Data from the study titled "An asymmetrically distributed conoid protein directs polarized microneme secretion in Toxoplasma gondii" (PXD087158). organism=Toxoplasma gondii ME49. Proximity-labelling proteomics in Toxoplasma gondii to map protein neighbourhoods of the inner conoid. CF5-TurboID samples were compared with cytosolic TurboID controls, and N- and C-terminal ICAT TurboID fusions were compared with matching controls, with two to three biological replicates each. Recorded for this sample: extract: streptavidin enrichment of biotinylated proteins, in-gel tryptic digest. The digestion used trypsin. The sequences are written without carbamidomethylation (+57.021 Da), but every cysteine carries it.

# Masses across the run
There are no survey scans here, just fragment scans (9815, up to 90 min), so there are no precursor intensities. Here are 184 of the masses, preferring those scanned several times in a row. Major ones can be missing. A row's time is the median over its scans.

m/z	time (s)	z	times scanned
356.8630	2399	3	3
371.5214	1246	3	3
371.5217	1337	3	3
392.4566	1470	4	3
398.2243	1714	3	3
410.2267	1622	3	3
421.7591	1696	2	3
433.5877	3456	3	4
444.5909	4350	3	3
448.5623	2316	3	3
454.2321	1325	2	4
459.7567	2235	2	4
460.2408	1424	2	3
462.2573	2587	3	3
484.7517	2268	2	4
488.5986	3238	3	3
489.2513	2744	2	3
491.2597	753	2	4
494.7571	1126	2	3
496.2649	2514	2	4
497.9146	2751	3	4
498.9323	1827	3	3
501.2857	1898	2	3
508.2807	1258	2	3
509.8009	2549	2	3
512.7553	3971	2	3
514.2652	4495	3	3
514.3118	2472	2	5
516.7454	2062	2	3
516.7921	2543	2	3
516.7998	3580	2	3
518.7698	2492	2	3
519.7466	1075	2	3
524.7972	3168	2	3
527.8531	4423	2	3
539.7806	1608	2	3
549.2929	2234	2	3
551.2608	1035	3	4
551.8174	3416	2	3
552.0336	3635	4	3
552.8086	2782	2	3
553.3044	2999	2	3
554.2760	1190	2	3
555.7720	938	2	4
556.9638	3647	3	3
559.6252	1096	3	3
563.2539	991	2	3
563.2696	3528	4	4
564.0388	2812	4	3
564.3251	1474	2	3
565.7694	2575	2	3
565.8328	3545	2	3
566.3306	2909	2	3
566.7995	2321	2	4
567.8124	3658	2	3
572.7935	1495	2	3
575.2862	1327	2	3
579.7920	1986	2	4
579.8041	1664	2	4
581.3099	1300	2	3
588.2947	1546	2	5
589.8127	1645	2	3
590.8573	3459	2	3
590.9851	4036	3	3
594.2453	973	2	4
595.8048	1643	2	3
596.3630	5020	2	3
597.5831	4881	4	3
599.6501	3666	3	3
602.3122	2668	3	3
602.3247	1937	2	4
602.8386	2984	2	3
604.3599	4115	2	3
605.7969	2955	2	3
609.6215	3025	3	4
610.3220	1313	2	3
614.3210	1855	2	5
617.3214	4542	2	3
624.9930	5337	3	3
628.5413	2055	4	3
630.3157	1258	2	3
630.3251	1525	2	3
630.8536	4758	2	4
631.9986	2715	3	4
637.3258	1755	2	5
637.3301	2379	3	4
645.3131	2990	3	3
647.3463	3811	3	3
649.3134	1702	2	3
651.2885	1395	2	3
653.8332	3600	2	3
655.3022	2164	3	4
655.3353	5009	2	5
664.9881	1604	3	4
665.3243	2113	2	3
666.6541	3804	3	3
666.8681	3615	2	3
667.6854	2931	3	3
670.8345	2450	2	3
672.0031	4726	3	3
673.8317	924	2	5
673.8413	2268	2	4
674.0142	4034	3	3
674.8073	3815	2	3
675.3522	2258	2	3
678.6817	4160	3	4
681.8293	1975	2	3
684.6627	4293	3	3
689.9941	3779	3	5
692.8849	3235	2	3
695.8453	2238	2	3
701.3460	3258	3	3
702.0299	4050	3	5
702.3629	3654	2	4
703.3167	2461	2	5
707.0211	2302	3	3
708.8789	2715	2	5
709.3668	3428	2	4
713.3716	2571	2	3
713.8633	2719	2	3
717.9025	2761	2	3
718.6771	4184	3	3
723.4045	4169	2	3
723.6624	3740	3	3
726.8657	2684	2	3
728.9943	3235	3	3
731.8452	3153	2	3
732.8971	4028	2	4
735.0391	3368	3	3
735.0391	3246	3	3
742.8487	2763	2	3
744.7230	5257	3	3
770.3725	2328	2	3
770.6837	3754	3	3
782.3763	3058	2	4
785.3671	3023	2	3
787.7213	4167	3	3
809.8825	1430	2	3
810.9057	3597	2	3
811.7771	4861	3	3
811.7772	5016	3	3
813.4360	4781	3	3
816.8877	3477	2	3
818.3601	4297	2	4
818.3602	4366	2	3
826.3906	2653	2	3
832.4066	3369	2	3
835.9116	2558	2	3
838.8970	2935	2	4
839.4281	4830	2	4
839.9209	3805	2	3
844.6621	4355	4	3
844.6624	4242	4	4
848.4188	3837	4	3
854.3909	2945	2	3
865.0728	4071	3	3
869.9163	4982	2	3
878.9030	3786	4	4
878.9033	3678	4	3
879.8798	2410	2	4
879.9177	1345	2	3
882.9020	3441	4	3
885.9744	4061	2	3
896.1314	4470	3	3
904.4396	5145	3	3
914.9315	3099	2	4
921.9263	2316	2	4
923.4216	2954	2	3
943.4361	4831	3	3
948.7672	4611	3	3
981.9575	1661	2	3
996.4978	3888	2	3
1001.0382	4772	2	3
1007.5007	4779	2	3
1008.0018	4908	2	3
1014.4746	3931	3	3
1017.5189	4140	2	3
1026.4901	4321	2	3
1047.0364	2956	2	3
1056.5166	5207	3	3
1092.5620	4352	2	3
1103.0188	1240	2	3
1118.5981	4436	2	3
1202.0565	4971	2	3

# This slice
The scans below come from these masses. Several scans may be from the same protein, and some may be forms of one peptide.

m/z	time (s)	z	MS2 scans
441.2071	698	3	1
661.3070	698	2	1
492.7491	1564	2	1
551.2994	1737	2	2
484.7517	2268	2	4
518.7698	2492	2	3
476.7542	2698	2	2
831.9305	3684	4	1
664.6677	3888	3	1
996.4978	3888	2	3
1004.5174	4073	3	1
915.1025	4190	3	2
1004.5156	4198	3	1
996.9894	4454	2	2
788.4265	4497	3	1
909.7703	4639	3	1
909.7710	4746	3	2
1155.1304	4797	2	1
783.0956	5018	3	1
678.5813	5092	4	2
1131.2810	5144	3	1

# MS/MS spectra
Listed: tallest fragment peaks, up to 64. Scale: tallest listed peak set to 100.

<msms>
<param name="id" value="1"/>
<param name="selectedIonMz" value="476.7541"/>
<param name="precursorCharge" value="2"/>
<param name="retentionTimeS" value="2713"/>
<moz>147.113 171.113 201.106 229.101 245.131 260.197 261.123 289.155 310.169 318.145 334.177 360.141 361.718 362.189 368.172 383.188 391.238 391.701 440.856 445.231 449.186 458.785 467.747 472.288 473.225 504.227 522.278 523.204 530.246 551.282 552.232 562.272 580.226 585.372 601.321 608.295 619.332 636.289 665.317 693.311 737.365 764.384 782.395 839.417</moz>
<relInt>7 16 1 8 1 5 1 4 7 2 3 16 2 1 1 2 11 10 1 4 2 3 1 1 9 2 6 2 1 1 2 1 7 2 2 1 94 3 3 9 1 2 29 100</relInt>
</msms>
Candidate: IGYPMMIK
Probability: 99%
Marked peaks: 147.113 y1, 171.113 b2, 201.106 internal PM-CO, 229.101 internal PM, 245.131 internal MI, 260.197 y2, 261.123 internal YP, 310.169 y5 2+, 318.145 internal GYP, 334.177 b3, 360.141 internal PMM, 383.188 y6-NH3 2+, 391.238 y3, 391.701 y6 2+, 449.186 internal GYPM, 467.747 p-H2O 2+, 473.225 internal PMMI, 522.278 y4, 523.204 internal YPMM, 562.272 b5, 619.332 y5, 665.317 a6, 693.311 b6, 782.395 y6, 839.417 y7

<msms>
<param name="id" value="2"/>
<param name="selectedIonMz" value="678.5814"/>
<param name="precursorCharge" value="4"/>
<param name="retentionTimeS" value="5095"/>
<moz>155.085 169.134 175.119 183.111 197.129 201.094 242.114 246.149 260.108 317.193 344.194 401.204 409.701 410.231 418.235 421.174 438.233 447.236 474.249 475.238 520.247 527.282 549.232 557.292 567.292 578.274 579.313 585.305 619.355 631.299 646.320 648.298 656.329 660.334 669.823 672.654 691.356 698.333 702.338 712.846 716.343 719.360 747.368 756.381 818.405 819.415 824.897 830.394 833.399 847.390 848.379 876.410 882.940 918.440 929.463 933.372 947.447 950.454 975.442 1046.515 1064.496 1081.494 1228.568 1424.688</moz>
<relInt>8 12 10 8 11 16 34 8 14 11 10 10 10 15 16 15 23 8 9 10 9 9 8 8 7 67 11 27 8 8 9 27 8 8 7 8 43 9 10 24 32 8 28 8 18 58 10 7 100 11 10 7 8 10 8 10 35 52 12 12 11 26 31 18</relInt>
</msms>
Candidate: GAYEQVVAEVPGSPVFMMQLCTAAR
Probability: 99%
Marked peaks: 169.134 internal VP-CO, 175.119 y1, 197.129 internal VP, 242.114 internal PGS, 260.108 internal MQ, 317.193 y3, 344.194 internal PVF, 401.204 y7-H2O 2+, 421.174 b4, 438.233 internal PGSPV, 475.238 internal PVFM, 549.232 b5, 578.274 y5, 585.305 internal PGSPVF, 648.298 b6, 691.356 y6, 712.846 y12 2+, 747.368 b7, 818.405 b8, 819.415 y7, 833.399 y15 2+, 882.940 y16 2+, 947.447 b9, 950.454 y8, 1046.515 b10, 1081.494 y9, 1228.568 y10, 1424.688 y12

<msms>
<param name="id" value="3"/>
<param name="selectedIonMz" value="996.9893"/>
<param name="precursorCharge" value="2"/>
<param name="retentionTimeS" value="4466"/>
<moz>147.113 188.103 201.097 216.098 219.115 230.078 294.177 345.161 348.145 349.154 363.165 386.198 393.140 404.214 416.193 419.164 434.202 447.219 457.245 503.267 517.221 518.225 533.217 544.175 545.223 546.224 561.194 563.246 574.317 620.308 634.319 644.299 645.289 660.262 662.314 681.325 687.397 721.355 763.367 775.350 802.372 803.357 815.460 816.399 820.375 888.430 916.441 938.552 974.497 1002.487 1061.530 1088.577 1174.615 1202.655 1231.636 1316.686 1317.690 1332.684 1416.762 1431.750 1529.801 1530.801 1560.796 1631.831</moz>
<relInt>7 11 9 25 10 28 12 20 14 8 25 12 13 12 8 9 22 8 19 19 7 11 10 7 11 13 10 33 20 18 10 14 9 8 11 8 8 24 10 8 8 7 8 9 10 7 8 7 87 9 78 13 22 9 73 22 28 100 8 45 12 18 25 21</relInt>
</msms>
Candidate: NN[Deamidated]YANVDLICQIAVQEK
Probability: 70%
Other candidates: N[Deamidated]NYANVDLICQIAVQEK, probability 20%
Marked peaks, taking the likeliest candidate: 147.113 y1, 230.078 b2, 386.198 y3-H2O, 393.140 b3, 404.214 y3, 561.194 b5-NH3, 574.317 y5, 660.262 b6-NH3, 687.397 y6, 815.460 y7, 1088.577 y9, 1316.686 y11, 1317.690 y11 iso1, 1529.801 y13, 1530.801 y13 iso1

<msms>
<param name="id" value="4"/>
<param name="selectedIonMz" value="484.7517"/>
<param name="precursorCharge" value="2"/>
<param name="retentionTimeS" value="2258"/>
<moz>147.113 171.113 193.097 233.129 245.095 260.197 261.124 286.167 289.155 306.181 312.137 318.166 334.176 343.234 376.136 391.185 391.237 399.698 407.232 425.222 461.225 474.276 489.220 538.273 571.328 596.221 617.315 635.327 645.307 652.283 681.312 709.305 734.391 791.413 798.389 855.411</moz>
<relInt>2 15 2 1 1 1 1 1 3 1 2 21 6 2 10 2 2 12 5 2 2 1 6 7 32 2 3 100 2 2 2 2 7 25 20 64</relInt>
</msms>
Compared with scan 1, the neutral mass is about 16.00 Da heavier. Recurring here: that scan's b2, b3, y1 and y2. Shifted by that mass, divided by the ion's charge: scan 1's b6 to 709.305, y3 to 407.232, y4 to 538.273, y5 to 635.327, y5 2+ to 318.166.
Candidate: IGYPMM[Oxidation]IK
Probability: 60%
Other candidates: IGYPM[Oxidation]MIK, probability 40%
Marked peaks, taking the likeliest candidate: 147.113 y1, 171.113 b2, 260.197 y2, 261.124 y4-NH3 2+, 286.167 y5-CH4SO 2+, 306.181 a3, 318.166 y5 2+, 334.176 b3, 343.234 y3-CH4SO, 376.136 internal PMM[Oxidation], 391.185 y6-NH3 2+, 399.698 y6 2+, 407.232 y3, 474.276 y4-CH4SO, 489.220 internal PMM[Oxidation]I, 538.273 y4, 571.328 y5-CH4SO, 635.327 y5, 645.307 b6-CH4SO, 681.312 a6, 709.305 b6, 734.391 y6-CH4SO, 791.413 y7-CH4SO, 798.389 y6, 855.411 y7

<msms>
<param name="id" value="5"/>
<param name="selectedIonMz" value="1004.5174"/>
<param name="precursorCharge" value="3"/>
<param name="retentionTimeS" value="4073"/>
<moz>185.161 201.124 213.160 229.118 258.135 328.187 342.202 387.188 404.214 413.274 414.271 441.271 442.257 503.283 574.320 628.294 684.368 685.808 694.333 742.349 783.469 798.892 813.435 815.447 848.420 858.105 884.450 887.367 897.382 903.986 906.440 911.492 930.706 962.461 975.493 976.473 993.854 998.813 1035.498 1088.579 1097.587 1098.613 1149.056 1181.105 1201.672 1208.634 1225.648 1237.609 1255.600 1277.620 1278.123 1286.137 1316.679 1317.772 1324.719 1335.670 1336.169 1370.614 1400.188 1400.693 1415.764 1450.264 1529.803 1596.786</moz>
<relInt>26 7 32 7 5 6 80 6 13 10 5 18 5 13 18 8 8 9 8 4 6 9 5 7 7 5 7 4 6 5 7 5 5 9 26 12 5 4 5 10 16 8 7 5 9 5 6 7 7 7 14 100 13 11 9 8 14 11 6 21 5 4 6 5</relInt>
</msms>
Candidate: IVEVPGGPNRN[Deamidated]NYANVDLICQIAVQEK
Probability: 35%
Other candidates: IVEVPGGPNRNN[Deamidated]YANVDLICQIAVQEK, probability 30%; IVEVPGGPN[Deamidated]RNNYANVDLICQIAVQEK, probability 25%
Marked peaks, taking the likeliest candidate: 201.124 internal VE-CO, 213.160 b2, 229.118 internal VE, 328.187 internal VEV, 342.202 b3, 387.188 y3-NH3, 404.214 y3, 413.274 a4, 441.271 b4, 503.283 y4, 574.320 y5, 798.892 b15 2+, 848.420 b16 2+, 975.493 y8, 1088.579 y9, 1201.672 y10, 1237.609 y22 2+, 1277.620 y23-NH3 2+, 1278.123 y23-NH3 2+ iso1, 1286.137 y23 2+, 1316.679 y11, 1335.670 y24 2+, 1336.169 y24 2+ iso1, 1400.188 y25 2+, 1415.764 y12, 1529.803 y13, 1596.786 b15

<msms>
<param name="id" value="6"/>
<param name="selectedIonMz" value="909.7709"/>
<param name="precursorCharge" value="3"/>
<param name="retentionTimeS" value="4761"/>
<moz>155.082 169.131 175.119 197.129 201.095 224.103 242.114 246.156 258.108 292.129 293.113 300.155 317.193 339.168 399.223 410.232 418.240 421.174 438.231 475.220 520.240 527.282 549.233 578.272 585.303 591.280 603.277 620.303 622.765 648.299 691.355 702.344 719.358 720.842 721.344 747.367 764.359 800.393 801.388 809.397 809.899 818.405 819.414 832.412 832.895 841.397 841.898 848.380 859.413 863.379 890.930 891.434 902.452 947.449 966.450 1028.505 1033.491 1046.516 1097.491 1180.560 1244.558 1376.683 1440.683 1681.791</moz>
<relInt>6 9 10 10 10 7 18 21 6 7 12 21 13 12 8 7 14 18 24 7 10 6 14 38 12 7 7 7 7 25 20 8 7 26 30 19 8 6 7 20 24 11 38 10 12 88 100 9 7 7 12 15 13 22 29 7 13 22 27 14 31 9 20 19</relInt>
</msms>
Against scan 2, this peptide measures about 15.99 Da heavier. Recurring here: scan 2's b8, b9, b10, y1, y3, y5, y6 and y7. Moved by the same mass, divided by the ion's charge: that scan's y8 to 966.450, y9 to 1097.491, y10 to 1244.558, y12 to 1440.683, y12 2+ to 720.842.
Candidate: GAYEQVVAEVPGSPVFMM[Oxidation]QLCTAAR
Probability: 98%
Marked peaks: 155.082 internal PG, 175.119 y1, 197.129 internal VP, 224.103 internal PGS-H2O, 242.114 internal PGS, 246.156 y2, 258.108 internal EQ, 292.129 b3, 293.113 internal YE, 300.155 internal VAE, 317.193 y3, 339.168 internal PGSP, 399.223 internal VVAE, 418.240 y4, 421.174 b4, 438.231 internal PGSPV, 475.220 y8-NH3 2+, 520.240 internal YEQV, 549.233 b5, 578.272 y5, 585.303 internal PGSPVF, 620.303 a6, 648.299 b6, 691.355 y6, 720.842 y12 2+, 721.344 y12 2+ iso1, 747.367 b7, 764.359 y13 2+, 800.393 b8-H2O, 809.397 y15-CH4SO 2+, 809.899 y15-CH4SO 2+ iso1, 818.405 b8, 819.414 y7, 841.397 y15 2+, 841.898 y15 2+ iso1, 890.930 y16 2+, 891.434 y16 2+ iso1, 902.452 y8-CH4SO, 947.449 b9, 966.450 y8, 1028.505 b10-H2O, 1033.491 y9-CH4SO, 1046.516 b10, 1097.491 y9, 1180.560 y10-CH4SO, 1244.558 y10, 1376.683 y12-CH4SO, 1440.683 y12, 1681.791 y15

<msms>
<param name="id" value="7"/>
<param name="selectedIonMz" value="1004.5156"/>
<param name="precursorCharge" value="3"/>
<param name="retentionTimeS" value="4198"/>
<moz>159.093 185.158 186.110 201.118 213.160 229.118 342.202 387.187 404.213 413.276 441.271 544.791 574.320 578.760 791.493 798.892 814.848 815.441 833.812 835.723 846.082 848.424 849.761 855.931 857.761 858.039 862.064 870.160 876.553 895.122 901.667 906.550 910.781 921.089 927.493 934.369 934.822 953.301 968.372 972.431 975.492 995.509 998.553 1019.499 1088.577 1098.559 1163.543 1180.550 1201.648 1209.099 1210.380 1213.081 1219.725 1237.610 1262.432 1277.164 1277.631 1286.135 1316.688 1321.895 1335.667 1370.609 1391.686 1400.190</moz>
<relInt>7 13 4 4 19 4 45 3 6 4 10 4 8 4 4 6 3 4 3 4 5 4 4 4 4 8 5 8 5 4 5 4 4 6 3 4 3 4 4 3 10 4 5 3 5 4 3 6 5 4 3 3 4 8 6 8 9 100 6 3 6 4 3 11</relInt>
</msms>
Candidate: IVEVPGGPNRN[Deamidated]NYANVDLICQIAVQEK
Probability: 30%
Other candidates: IVEVPGGPN[Deamidated]RNNYANVDLICQIAVQEK, probability 20%; IVEVPGGPNRNNYAN[Deamidated]VDLICQIAVQEK, probability 20%; IVEVPGGPNRNN[Deamidated]YANVDLICQIAVQEK, probability 20%
Marked peaks, taking the likeliest candidate: 213.160 b2, 229.118 internal VE, 342.202 b3, 387.187 y3-NH3, 404.213 y3, 413.276 a4, 441.271 b4, 544.791 y9 2+, 574.320 y5, 798.892 b15 2+, 848.424 b16 2+, 975.492 y8, 1088.577 y9, 1209.099 y21 2+, 1237.610 y22 2+, 1277.631 y23-NH3 2+, 1286.135 y23 2+, 1316.688 y11, 1335.667 y24 2+, 1391.686 y25-NH3 2+, 1400.190 y25 2+

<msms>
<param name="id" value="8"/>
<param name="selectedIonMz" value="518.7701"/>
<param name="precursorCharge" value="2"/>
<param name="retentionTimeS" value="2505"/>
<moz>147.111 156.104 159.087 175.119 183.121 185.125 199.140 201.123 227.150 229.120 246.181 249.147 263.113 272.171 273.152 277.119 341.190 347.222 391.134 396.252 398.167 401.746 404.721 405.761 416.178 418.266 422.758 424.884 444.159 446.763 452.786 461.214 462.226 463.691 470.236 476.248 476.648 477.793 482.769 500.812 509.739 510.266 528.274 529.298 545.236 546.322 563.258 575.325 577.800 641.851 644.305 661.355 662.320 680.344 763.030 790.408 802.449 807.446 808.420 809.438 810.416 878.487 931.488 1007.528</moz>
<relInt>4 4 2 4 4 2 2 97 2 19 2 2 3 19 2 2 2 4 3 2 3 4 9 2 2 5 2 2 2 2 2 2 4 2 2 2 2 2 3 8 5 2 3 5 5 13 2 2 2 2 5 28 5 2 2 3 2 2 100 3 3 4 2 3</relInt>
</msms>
Candidate: DIFDQATVK
Probability: 99%
Marked peaks: 147.111 y1, 201.123 a2, 229.120 b2, 246.181 y2, 347.222 y3, 404.721 y7 2+, 416.178 internal DQAT, 418.266 y4, 510.266 p-NH3 2+, 529.298 y5-NH3, 546.322 y5, 661.355 y6, 790.408 y7-H2O, 808.420 y7

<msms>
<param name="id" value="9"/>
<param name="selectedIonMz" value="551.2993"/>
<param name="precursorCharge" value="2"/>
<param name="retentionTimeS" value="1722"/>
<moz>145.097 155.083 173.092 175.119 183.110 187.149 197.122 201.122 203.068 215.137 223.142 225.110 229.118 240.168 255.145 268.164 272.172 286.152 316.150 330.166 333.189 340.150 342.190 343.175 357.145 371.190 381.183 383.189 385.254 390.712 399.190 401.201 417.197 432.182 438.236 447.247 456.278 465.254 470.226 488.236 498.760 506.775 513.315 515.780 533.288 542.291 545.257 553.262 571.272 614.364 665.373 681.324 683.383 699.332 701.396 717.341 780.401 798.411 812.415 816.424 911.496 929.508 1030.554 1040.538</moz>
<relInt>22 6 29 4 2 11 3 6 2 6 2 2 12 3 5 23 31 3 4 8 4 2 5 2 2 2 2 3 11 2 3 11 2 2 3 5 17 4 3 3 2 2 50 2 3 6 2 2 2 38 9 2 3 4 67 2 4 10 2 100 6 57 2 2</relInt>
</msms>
Candidate: ATLDSTGAIPR
Probability: 99%
Marked peaks: 145.097 a2, 155.083 b2-H2O, 173.092 b2, 175.119 y1, 201.122 internal LD-CO, 203.068 internal DS, 215.137 internal TL, 229.118 internal LD, 255.145 y2-NH3, 268.164 b3-H2O, 272.172 y2, 316.150 internal LDS, 330.166 internal TLD, 383.189 b4-H2O, 385.254 y3, 401.201 b4, 417.197 internal TLDS, 465.254 y9 2+, 470.226 b5-H2O, 488.236 b5, 506.775 y10-H2O 2+, 513.315 y5, 515.780 y10 2+, 542.291 p-H2O 2+, 571.272 b6-H2O, 614.364 y6, 683.383 y7-H2O, 699.332 b8-H2O, 701.396 y7, 717.341 b8, 798.411 y8-H2O, 812.415 b9-H2O, 816.424 y8, 911.496 y9-H2O, 929.508 y9, 1030.554 y10

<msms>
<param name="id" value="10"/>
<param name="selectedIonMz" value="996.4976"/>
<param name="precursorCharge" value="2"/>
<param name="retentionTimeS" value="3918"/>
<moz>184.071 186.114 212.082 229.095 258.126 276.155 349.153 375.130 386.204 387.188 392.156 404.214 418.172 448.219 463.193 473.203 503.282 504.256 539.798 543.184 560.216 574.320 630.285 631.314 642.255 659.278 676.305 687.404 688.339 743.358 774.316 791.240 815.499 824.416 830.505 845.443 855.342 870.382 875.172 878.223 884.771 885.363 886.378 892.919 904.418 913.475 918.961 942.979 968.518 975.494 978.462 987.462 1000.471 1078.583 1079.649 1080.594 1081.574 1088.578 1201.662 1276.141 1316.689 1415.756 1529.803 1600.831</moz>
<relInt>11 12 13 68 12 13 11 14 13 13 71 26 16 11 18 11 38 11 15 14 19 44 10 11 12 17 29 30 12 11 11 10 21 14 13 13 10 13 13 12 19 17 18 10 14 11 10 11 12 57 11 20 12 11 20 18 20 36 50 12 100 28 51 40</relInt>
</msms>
Candidate: NNYANVDLICQIAVQEK
Probability: 99%
Marked peaks: 229.095 b2, 276.155 y2, 349.153 internal NYA, 375.130 b3-NH3, 386.204 y3-H2O, 387.188 y3-NH3, 392.156 b3, 404.214 y3, 448.219 internal YANV, 463.193 b4, 503.282 y4, 560.216 b5-NH3, 574.320 y5, 659.278 b6-NH3, 676.305 b6, 687.404 y6, 904.418 b8, 975.494 y8, 1000.471 b9-NH3, 1088.578 y9, 1201.662 y10, 1316.689 y11, 1415.756 y12, 1529.803 y13, 1600.831 y14

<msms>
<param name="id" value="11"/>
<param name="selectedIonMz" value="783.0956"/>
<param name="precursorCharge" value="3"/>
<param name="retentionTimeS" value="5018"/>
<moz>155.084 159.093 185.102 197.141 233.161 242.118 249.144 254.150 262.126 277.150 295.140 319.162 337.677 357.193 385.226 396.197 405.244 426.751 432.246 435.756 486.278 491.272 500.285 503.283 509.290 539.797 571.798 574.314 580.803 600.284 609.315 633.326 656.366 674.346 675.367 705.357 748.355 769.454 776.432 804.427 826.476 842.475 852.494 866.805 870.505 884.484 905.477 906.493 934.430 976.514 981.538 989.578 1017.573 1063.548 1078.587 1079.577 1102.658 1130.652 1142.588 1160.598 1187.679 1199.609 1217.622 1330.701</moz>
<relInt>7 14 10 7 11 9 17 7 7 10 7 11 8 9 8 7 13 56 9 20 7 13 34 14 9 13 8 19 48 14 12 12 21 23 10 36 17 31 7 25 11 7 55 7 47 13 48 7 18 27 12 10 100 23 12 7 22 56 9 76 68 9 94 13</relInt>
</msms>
Candidate: RLSELGITFIGPSATVMAALGDK
Probability: 99%
Marked peaks: 319.162 y3, 426.751 b8-H2O 2+, 432.246 y4, 435.756 b8 2+, 500.285 b9-H2O 2+, 503.283 y5, 509.290 b9 2+, 571.798 y12-H2O 2+, 574.314 y6, 580.803 y12 2+, 609.315 y13 2+, 656.366 b6, 705.357 y7, 769.454 b7, 804.427 y8, 852.494 b8-H2O, 870.505 b8, 905.477 y9, 976.514 y10, 989.578 a9, 1017.573 b9, 1063.548 y11, 1102.658 a10, 1130.652 b10, 1142.588 y12-H2O, 1160.598 y12, 1187.679 b11, 1199.609 y13-H2O, 1217.622 y13, 1330.701 y14

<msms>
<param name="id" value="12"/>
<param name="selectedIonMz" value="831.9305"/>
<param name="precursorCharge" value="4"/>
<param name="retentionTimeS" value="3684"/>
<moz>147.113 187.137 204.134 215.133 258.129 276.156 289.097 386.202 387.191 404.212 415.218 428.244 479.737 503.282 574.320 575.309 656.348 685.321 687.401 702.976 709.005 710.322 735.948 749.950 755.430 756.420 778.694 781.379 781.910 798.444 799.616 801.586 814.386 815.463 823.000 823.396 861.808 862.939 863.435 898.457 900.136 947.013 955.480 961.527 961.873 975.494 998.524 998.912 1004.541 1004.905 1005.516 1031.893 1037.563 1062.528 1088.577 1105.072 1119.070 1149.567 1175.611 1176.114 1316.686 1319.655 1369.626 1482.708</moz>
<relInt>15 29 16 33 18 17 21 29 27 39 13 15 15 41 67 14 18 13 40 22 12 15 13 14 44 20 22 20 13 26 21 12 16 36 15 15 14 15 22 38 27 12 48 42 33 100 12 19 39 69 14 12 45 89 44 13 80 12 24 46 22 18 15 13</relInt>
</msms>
Against scan 10, this peptide measures about 1332.71 Da heavier. The peaks in common include that scan's y2, y3, y4, y5, y6, y8, y9 and y11.
Candidate: ADKIVEVPGGPNRNNYANVDLICQIAVQEK
Probability: 99%
Marked peaks: 147.113 y1, 276.156 y2, 289.097 internal CQ, 386.202 y3-H2O, 387.191 y3-NH3, 404.212 y3, 479.737 y8-NH3 2+, 503.282 y4, 574.320 y5, 687.401 y6, 755.430 b7, 815.463 y7, 862.939 b16 2+, 863.435 b16 2+ iso1, 898.457 b17 2+, 955.480 b18 2+, 975.494 y8, 1062.528 b20 2+, 1088.577 y9, 1119.070 b21 2+, 1175.611 b22 2+, 1176.114 b22 2+ iso1, 1316.686 y11, 1319.655 b24 2+

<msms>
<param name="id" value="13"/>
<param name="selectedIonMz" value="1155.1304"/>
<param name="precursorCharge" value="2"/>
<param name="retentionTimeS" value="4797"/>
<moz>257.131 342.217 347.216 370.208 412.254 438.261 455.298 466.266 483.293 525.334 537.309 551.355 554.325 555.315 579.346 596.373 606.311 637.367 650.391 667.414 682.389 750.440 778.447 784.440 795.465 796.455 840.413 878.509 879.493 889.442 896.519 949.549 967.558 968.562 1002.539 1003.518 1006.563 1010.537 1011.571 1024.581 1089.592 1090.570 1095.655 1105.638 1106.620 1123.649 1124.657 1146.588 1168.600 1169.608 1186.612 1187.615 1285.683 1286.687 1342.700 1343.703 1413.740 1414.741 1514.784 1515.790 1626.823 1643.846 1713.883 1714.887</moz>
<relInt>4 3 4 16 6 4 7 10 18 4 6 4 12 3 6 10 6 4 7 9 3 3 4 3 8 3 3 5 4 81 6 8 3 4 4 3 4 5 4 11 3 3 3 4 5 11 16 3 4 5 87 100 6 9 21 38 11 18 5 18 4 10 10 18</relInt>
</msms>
Candidate: IAANILAQTAGVPSIPWSGDSLK
Probability: 99%
Marked peaks: 370.208 b4, 412.254 internal ANIL, 455.298 a5, 466.266 b5-NH3, 483.293 b5, 579.346 b6-NH3, 596.373 b6, 606.311 y6, 650.391 b7-NH3, 667.414 b7, 778.447 b8-NH3, 878.509 b9-H2O, 879.493 b9-NH3, 889.442 y8, 896.519 b9, 949.549 b10-H2O, 967.558 b10, 1006.563 b11-H2O, 1024.581 b11, 1089.592 y22-H2O 2+, 1095.655 a12, 1105.638 b12-H2O, 1106.620 b12-NH3, 1123.649 b12, 1168.600 y11-H2O, 1169.608 y11-H2O iso1, 1186.612 y11, 1187.615 y11 iso1, 1285.683 y12, 1286.687 y12 iso1, 1342.700 y13, 1413.740 y14, 1414.741 y14 iso1, 1514.784 y15, 1713.883 y17, 1714.887 y17 iso1

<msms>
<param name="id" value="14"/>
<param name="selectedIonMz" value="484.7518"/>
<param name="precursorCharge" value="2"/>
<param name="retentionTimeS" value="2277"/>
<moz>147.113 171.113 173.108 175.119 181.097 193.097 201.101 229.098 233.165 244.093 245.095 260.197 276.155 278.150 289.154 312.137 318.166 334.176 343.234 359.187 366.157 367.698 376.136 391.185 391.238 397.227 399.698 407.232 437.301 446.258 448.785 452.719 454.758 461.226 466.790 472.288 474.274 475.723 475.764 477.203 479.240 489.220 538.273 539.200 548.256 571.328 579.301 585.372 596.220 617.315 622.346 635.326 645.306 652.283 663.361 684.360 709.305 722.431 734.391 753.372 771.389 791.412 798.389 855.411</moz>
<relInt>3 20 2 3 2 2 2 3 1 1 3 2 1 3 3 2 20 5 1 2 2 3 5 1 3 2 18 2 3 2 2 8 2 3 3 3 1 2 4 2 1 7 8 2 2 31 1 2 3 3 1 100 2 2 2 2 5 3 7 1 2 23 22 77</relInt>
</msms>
Against scan 1, the neutral mass is about 16.00 Da heavier. Shared peaks include scan 1's b2, b3, y1 and y2. Moved by the same mass, divided by the ion's charge: scan 1's b6 to 709.305, y3 to 407.232, y4 to 538.273, y5 to 635.326, y5 2+ to 318.166.
Candidate: IGYPMM[Oxidation]IK
Probability: 55%
Other candidates: IGYPM[Oxidation]MIK, probability 45%
Marked peaks, taking the likeliest candidate: 147.113 y1, 171.113 b2, 260.197 y2, 318.166 y5 2+, 334.176 b3, 343.234 y3-CH4SO, 367.698 y6-CH4SO 2+, 376.136 internal PMM[Oxidation], 391.185 y6-NH3 2+, 399.698 y6 2+, 407.232 y3, 474.274 y4-CH4SO, 489.220 internal PMM[Oxidation]I, 538.273 y4, 539.200 internal YPMM[Oxidation], 571.328 y5-CH4SO, 635.326 y5, 645.306 b6-CH4SO, 709.305 b6, 734.391 y6-CH4SO, 791.412 y7-CH4SO, 798.389 y6, 855.411 y7

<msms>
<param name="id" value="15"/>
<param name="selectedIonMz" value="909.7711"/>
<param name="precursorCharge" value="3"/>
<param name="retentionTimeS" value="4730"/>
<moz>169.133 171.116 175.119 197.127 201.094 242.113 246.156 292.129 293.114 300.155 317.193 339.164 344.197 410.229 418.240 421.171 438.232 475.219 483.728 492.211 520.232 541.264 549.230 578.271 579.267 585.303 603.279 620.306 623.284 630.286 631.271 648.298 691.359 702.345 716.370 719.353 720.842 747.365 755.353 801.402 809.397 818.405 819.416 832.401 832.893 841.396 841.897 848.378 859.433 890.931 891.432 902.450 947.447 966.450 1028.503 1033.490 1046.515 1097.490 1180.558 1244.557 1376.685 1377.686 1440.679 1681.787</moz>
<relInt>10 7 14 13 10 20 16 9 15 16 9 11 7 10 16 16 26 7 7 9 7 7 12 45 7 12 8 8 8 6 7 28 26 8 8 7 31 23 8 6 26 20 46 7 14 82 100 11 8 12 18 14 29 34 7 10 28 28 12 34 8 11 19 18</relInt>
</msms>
The same precursor as scan 6. Shared peaks include that scan's y8, y9, y10, y12, y12 2+, y15, y15 2+ and y16 2+.
Candidate: GAYEQVVAEVPGSPVFMM[Oxidation]QLCTAAR
Probability: 99%
Marked peaks: 169.133 internal VP-CO, 175.119 y1, 197.127 internal VP, 242.113 internal PGS, 246.156 y2, 292.129 b3, 293.114 internal YE, 300.155 internal VAE, 317.193 y3, 339.164 internal PGSP, 344.197 internal PVF, 418.240 y4, 421.171 b4, 438.232 internal PGSPV, 475.219 y8-NH3 2+, 483.728 y8 2+, 492.211 internal AYEQ, 549.230 b5, 578.271 y5, 585.303 internal PGSPVF, 620.306 a6, 630.286 b6-H2O, 631.271 b6-NH3, 648.298 b6, 691.359 y6, 720.842 y12 2+, 747.365 b7, 755.353 y13-H2O 2+, 801.402 y7-H2O, 809.397 y15-CH4SO 2+, 818.405 b8, 819.416 y7, 841.396 y15 2+, 841.897 y15 2+ iso1, 890.931 y16 2+, 891.432 y16 2+ iso1, 902.450 y8-CH4SO, 947.447 b9, 966.450 y8, 1028.503 b10-H2O, 1033.490 y9-CH4SO, 1046.515 b10, 1097.490 y9, 1180.558 y10-CH4SO, 1244.557 y10, 1376.685 y12-CH4SO, 1377.686 y12-CH4SO iso1, 1440.679 y12, 1681.787 y15

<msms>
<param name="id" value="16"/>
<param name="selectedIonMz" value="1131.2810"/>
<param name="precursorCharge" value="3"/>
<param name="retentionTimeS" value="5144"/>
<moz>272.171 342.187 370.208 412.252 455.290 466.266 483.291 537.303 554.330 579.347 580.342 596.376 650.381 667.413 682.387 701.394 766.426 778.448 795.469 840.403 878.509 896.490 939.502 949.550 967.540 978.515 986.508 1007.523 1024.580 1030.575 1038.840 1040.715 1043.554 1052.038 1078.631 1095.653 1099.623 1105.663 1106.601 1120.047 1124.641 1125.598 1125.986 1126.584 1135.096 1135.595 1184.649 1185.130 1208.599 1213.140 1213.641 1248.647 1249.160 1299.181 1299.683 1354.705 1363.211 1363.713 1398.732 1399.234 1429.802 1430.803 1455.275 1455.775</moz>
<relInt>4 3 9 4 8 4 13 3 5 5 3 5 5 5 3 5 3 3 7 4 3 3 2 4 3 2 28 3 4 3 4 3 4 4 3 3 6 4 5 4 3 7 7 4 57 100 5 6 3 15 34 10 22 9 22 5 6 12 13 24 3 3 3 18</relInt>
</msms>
Relative to scan 13, the neutral mass is about 1082.57 Da heavier. The peaks in common include scan 13's b4, b5, b6, b7 and b11.
Candidate: IAANILAQTAGVPSIPWSGDSLKATLDSTGAIPR
Probability: 90%
Marked peaks: 272.171 y2, 370.208 b4, 412.252 internal ANIL, 466.266 b5-NH3, 483.291 b5, 579.347 b6-NH3, 596.376 b6, 650.381 b7-NH3, 667.413 b7, 701.394 y7, 778.448 b8-NH3, 795.469 b8, 878.509 b9-H2O, 949.550 b10-H2O, 986.508 y19 2+, 1024.580 b11, 1125.598 p-NH3 3+, 1126.584 y22-NH3 2+, 1135.096 y22 2+, 1135.595 y22 2+ iso1, 1213.140 y24 2+, 1213.641 y24 2+ iso1, 1248.647 y25 2+, 1249.160 y25 2+ iso1, 1299.181 y26 2+, 1299.683 y26 2+ iso1, 1354.705 y27-NH3 2+, 1363.211 y27 2+, 1363.713 y27 2+ iso1, 1398.732 y28 2+, 1399.234 y28 2+ iso1, 1429.802 y14, 1430.803 y14 iso1, 1455.275 y29 2+

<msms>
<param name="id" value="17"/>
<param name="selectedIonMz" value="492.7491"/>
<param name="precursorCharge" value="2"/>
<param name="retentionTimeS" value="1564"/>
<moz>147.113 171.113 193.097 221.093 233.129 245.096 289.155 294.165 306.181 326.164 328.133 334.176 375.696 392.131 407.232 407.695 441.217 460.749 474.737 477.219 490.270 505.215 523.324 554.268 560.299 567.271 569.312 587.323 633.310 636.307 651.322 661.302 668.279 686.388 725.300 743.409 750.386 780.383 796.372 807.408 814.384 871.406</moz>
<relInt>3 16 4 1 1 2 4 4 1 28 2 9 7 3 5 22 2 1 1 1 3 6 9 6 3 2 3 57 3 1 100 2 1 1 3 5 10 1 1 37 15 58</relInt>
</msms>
Against scan 1, the neutral mass is about 31.99 Da heavier. The peaks in common include scan 1's b2, b3 and y1. Shifted by that mass, divided by the ion's charge: scan 1's b6 to 725.300, y4 to 554.268, y5 to 651.322, y5 2+ to 326.164, y6 to 814.384.
Candidate: IGYPM[Oxidation]M[Oxidation]IK
Probability: 99%
Marked peaks: 147.113 y1, 171.113 b2, 193.097 internal GY-CO, 221.093 internal GY, 245.096 internal PM[Oxidation], 294.165 y5-CH4SO 2+, 306.181 a3, 326.164 y5 2+, 334.176 b3, 375.696 y6-CH4SO 2+, 392.131 internal PM[Oxidation]M[Oxidation], 407.232 y3, 407.695 y6 2+, 460.749 p-CH4SO 2+, 490.270 y4-CH4SO, 505.215 internal PM[Oxidation]M[Oxidation]I, 554.268 y4, 587.323 y5-CH4SO, 651.322 y5, 661.302 b6-CH4SO, 725.300 b6, 750.386 y6-CH4SO, 807.408 y7-CH4SO, 814.384 y6, 871.406 y7

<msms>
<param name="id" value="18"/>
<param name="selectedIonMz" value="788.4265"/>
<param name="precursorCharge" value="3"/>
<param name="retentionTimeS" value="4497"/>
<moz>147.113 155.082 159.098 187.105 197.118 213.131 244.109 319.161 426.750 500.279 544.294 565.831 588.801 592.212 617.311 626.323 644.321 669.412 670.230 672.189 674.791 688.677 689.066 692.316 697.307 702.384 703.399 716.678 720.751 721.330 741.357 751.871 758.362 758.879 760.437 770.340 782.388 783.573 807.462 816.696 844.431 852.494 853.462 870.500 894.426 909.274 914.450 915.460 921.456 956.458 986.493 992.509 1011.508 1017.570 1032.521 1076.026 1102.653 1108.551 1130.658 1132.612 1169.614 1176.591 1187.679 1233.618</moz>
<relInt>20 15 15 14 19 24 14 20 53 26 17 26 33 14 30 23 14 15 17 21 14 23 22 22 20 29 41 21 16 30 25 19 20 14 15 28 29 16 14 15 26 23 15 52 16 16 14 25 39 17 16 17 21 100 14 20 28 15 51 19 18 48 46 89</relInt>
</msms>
Against scan 11, this peptide measures about 15.99 Da heavier. The peaks in common include that scan's b8, b9, b10, b11 and y3. Moved by the same mass, divided by the ion's charge: that scan's y10 to 992.509, y12 to 1176.591, y12 2+ to 588.801, y13 to 1233.618, y13 2+ to 617.311.
Candidate: RLSELGITFIGPSATVM[Oxidation]AALGDK
Probability: 90%
Marked peaks: 147.113 y1, 155.082 internal GP, 319.161 y3, 426.750 b8-H2O 2+, 565.831 b10 2+, 588.801 y12 2+, 617.311 y13 2+, 852.494 b8-H2O, 870.500 b8, 992.509 y10, 1017.570 b9, 1130.658 b10, 1169.614 y13-CH4SO, 1176.591 y12, 1187.679 b11, 1233.618 y13

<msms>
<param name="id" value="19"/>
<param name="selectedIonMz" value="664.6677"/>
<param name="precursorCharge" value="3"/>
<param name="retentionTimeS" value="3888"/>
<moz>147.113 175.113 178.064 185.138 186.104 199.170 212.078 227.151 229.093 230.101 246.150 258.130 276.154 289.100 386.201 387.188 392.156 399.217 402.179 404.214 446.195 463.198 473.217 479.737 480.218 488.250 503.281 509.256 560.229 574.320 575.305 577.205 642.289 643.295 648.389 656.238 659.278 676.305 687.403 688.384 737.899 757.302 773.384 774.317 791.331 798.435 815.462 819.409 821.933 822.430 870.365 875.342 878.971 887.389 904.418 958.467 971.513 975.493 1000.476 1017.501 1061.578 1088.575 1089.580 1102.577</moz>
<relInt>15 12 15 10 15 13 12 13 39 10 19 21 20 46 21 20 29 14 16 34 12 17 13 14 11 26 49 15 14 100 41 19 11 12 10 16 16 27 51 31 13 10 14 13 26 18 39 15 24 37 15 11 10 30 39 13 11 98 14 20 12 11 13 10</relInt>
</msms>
Same neutral mass as scan 10, at another charge. Recurring here: that scan's b8, y2, y3, y4, y5, y6, y8 and y9.
Candidate: NNYANVDLICQIAVQEK
Probability: 99%
Marked peaks: 147.113 y1, 229.093 b2, 276.154 y2, 386.201 y3-H2O, 387.188 y3-NH3, 392.156 b3, 402.179 internal ICQ, 404.214 y3, 463.198 b4, 473.217 internal CQIA, 479.737 y8-NH3 2+, 488.250 y8 2+, 503.281 y4, 574.320 y5, 659.278 b6-NH3, 676.305 b6, 687.403 y6, 791.331 b7, 798.435 y7-NH3, 815.462 y7, 887.389 b8-NH3, 904.418 b8, 958.467 y8-NH3, 975.493 y8, 1000.476 b9-NH3, 1017.501 b9, 1088.575 y9, 1089.580 y9 iso1

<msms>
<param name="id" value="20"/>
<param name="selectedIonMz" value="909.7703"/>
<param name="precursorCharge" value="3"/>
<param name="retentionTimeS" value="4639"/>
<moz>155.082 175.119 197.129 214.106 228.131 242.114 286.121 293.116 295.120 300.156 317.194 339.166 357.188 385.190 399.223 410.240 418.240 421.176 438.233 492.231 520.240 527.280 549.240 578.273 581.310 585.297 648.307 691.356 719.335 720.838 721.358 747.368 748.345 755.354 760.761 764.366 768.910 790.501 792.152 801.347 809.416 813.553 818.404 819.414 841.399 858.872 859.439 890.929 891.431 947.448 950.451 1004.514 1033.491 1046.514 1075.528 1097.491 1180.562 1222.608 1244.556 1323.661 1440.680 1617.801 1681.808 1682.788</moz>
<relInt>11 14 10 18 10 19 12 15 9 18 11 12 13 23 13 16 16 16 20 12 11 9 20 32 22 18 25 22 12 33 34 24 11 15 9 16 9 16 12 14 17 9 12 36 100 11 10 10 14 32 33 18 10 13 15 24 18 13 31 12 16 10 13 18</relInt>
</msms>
The same precursor as scan 6, but 2 min earlier. A modification may sit on another residue here, which would move the fragments between the two sites. Shared peaks include that scan's y7, y9, y10, y12, y12 2+, y13 2+, y15 2+ and y16 2+.
Candidate: GAYEQVVAEVPGSPVFM[Oxidation]MQLCTAAR
Probability: 95%
Marked peaks: 155.082 internal PG, 175.119 y1, 197.129 internal VP, 242.114 internal PGS, 293.116 internal YE, 300.156 internal VAE, 317.194 y3, 339.166 internal PGSP, 399.223 internal VVAE, 418.240 y4, 421.176 b4, 438.233 internal PGSPV, 520.240 internal YEQV, 578.273 y5, 648.307 b6, 691.356 y6, 720.838 y12 2+, 747.368 b7, 755.354 y13-H2O 2+, 764.366 y13 2+, 818.404 b8, 819.414 y7, 841.399 y15 2+, 890.929 y16 2+, 891.431 y16 2+ iso1, 947.448 b9, 950.451 y8, 1033.491 y9-CH4SO, 1046.514 b10, 1097.491 y9, 1180.562 y10-CH4SO, 1244.556 y10, 1440.680 y12

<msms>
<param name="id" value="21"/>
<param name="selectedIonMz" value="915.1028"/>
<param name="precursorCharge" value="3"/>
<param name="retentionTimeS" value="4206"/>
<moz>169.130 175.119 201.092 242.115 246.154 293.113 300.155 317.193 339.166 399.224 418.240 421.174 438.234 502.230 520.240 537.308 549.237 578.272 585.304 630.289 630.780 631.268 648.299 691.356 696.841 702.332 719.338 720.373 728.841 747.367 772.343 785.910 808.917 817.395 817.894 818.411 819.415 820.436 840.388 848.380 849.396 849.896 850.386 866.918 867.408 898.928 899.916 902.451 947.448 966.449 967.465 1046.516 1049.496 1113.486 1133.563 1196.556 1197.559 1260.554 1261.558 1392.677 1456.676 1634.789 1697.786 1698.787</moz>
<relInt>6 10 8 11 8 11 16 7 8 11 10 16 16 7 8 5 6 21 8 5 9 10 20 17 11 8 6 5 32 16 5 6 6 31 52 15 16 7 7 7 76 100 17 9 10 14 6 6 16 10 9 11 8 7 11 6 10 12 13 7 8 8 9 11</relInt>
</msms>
Against scan 15, this peptide measures about 16.00 Da heavier. The peaks in common include that scan's y1, y2, y3, y4, y5, y6, y7 and y8. Moved by the same mass, divided by the ion's charge: scan 15's y9 to 1113.486, y10 to 1260.554, y12 to 1456.676, y12 2+ to 728.841, y15 to 1697.786.
Candidate: GAYEQVVAEVPGSPVFM[Oxidation]M[Oxidation]QLCTAAR
Probability: 99%
Marked peaks: 175.119 y1, 242.115 internal PGS, 246.154 y2, 293.113 internal YE, 300.155 internal VAE, 317.193 y3, 339.166 internal PGSP, 399.224 internal VVAE, 418.240 y4, 421.174 b4, 438.234 internal PGSPV, 520.240 internal YEQV, 578.272 y5, 585.304 internal PGSPVF, 630.289 b6-H2O, 630.780 y10 2+, 631.268 b6-NH3, 648.299 b6, 691.356 y6, 696.841 y12-CH4SO 2+, 728.841 y12 2+, 747.367 b7, 817.395 y15-CH4SO 2+, 817.894 y15-CH4SO 2+ iso1, 818.411 b8, 819.415 y7, 840.388 y15-H2O 2+, 849.396 y15 2+, 849.896 y15 2+ iso1, 898.928 y16 2+, 902.451 y8-CH4SO, 947.448 b9, 966.449 y8, 1046.516 b10, 1113.486 y9, 1196.556 y10-CH4SO, 1260.554 y10, 1261.558 y10 iso1, 1392.677 y12-CH4SO, 1456.676 y12, 1697.786 y15, 1698.787 y15 iso1

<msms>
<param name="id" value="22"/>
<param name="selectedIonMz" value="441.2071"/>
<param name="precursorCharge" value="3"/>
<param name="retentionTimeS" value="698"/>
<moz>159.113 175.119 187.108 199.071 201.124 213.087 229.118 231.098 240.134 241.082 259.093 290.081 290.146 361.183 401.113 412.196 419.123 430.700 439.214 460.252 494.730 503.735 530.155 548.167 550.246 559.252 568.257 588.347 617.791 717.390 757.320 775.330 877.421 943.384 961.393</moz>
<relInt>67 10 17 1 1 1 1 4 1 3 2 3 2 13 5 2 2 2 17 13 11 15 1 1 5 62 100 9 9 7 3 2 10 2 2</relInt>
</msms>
Candidate: SVEECEKVADR
Probability: 99%
Marked peaks: 159.113 a2, 175.119 y1, 187.108 b2, 201.124 internal VE-CO, 229.118 internal VE, 231.098 internal EE-CO, 241.082 internal EE-H2O, 259.093 internal EE, 290.081 internal EC, 290.146 y2, 361.183 y3, 401.113 internal EEC-H2O, 412.196 y10 3+, 419.123 internal EEC, 430.700 y7-NH3 2+, 439.214 y7 2+, 460.252 y4, 494.730 y8-H2O 2+, 503.735 y8 2+, 548.167 internal EECE, 559.252 y9-H2O 2+, 568.257 y9 2+, 588.347 y5, 617.791 y10 2+, 717.390 y6, 877.421 y7

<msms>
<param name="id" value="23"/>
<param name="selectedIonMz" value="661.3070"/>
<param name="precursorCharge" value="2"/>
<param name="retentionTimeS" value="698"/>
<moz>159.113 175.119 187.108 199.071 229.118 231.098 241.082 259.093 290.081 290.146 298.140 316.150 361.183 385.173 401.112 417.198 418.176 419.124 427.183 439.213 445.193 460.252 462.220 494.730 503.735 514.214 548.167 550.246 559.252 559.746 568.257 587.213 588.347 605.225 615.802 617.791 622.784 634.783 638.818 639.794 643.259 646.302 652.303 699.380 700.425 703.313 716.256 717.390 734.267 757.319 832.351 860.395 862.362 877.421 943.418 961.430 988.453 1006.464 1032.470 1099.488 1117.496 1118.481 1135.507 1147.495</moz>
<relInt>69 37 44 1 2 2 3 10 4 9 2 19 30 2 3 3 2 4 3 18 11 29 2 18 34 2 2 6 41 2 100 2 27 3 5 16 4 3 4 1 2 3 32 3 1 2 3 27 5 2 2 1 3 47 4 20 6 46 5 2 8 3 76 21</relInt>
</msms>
The same neutral mass as scan 22, at another charge and at about the same time. Shared peaks include scan 22's y4, y5, y6, y7, y7 2+, y8 2+, y9 2+ and y10 2+.
Candidate: SVEECEKVADR
Probability: 99%
Marked peaks: 159.113 a2, 175.119 y1, 187.108 b2, 229.118 internal VE, 231.098 internal EE-CO, 241.082 internal EE-H2O, 259.093 internal EE, 290.081 internal EC, 290.146 y2, 298.140 b3-H2O, 316.150 b3, 361.183 y3, 401.112 internal EEC-H2O, 417.198 a4, 418.176 internal CEK, 419.124 internal EEC, 427.183 b4-H2O, 439.213 y7 2+, 445.193 b4, 460.252 y4, 494.730 y8-H2O 2+, 503.735 y8 2+, 548.167 internal EECE, 559.252 y9-H2O 2+, 559.746 y9-NH3 2+, 568.257 y9 2+, 587.213 b5-H2O, 588.347 y5, 605.225 b5, 617.791 y10 2+, 652.303 p-H2O 2+, 699.380 y6-H2O, 716.256 b6-H2O, 717.390 y6, 734.267 b6, 860.395 y7-NH3, 862.362 b7, 877.421 y7, 943.418 b8-H2O, 961.430 b8, 988.453 y8-H2O, 1006.464 y8, 1032.470 b9, 1117.496 y9-H2O, 1118.481 y9-NH3, 1135.507 y9, 1147.495 b10

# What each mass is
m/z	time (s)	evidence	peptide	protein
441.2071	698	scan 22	SVEECEKVADR	Acetyl-CoA carboxylase ACC1 (A0A7J6KFZ0)
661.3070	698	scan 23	SVEECEKVADR	Acetyl-CoA carboxylase ACC1 (A0A7J6KFZ0)
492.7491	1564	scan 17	IGYPM[Oxidation]M[Oxidation]IK	Acetyl-CoA carboxylase ACC1 (A0A7J6KFZ0)
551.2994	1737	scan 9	ATLDSTGAIPR	Acetyl-CoA carboxylase ACC1 (A0A7J6KFZ0)
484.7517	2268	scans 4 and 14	IGYPMM[Oxidation]IK (site uncertain)	Acetyl-CoA carboxylase ACC1 (A0A7J6KFZ0)
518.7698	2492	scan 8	DIFDQATVK	Acetyl-CoA carboxylase ACC1 (A0A7J6KFZ0)
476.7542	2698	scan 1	IGYPMMIK	Acetyl-CoA carboxylase ACC1 (A0A7J6KFZ0)
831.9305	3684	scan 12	ADKIVEVPGGPNRNNYANVDLICQIAVQEK	Acetyl-CoA carboxylase ACC1 (A0A7J6KFZ0)
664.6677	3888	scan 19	NNYANVDLICQIAVQEK	Acetyl-CoA carboxylase ACC1 (A0A7J6KFZ0)
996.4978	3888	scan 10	NNYANVDLICQIAVQEK	Acetyl-CoA carboxylase ACC1 (A0A7J6KFZ0)
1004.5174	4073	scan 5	IVEVPGGPNRN[Deamidated]NYANVDLICQIAVQEK (site uncertain)	Acetyl-CoA carboxylase ACC1 (A0A7J6KFZ0)
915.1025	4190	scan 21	GAYEQVVAEVPGSPVFM[Oxidation]M[Oxidation]QLCTAAR	Acetyl-CoA carboxylase ACC1 (A0A7J6KFZ0)
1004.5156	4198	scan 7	IVEVPGGPNRN[Deamidated]NYANVDLICQIAVQEK (site uncertain)	Acetyl-CoA carboxylase ACC1 (A0A7J6KFZ0)
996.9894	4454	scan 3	NN[Deamidated]YANVDLICQIAVQEK (site uncertain)	Acetyl-CoA carboxylase ACC1 (A0A7J6KFZ0)
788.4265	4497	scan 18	RLSELGITFIGPSATVM[Oxidation]AALGDK	Acetyl-CoA carboxylase ACC1 (A0A7J6KFZ0)
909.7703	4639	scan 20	GAYEQVVAEVPGSPVFM[Oxidation]MQLCTAAR	Acetyl-CoA carboxylase ACC1 (A0A7J6KFZ0)
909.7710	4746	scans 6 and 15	GAYEQVVAEVPGSPVFMM[Oxidation]QLCTAAR	Acetyl-CoA carboxylase ACC1 (A0A7J6KFZ0)
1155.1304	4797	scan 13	IAANILAQTAGVPSIPWSGDSLK	Acetyl-CoA carboxylase ACC1 (A0A7J6KFZ0)
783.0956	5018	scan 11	RLSELGITFIGPSATVMAALGDK	Acetyl-CoA carboxylase ACC1 (A0A7J6KFZ0)
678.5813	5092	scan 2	GAYEQVVAEVPGSPVFMMQLCTAAR	Acetyl-CoA carboxylase ACC1 (A0A7J6KFZ0)
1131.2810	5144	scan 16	IAANILAQTAGVPSIPWSGDSLKATLDSTGAIPR	Acetyl-CoA carboxylase ACC1 (A0A7J6KFZ0)

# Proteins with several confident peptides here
- Scans 1, 2, 3, 4, 5, 6, 7, 8, 9, 10, 11, 12, 13, 14, 15, 16, 17, 18, 19, 20, 21, 22 and 23: 11 peptides of Acetyl-CoA carboxylase ACC1 (TGRH88_000360, A0A7J6KFZ0). These scans cover residues 380-409, 429-513 and 534-558 of its 2600 residues.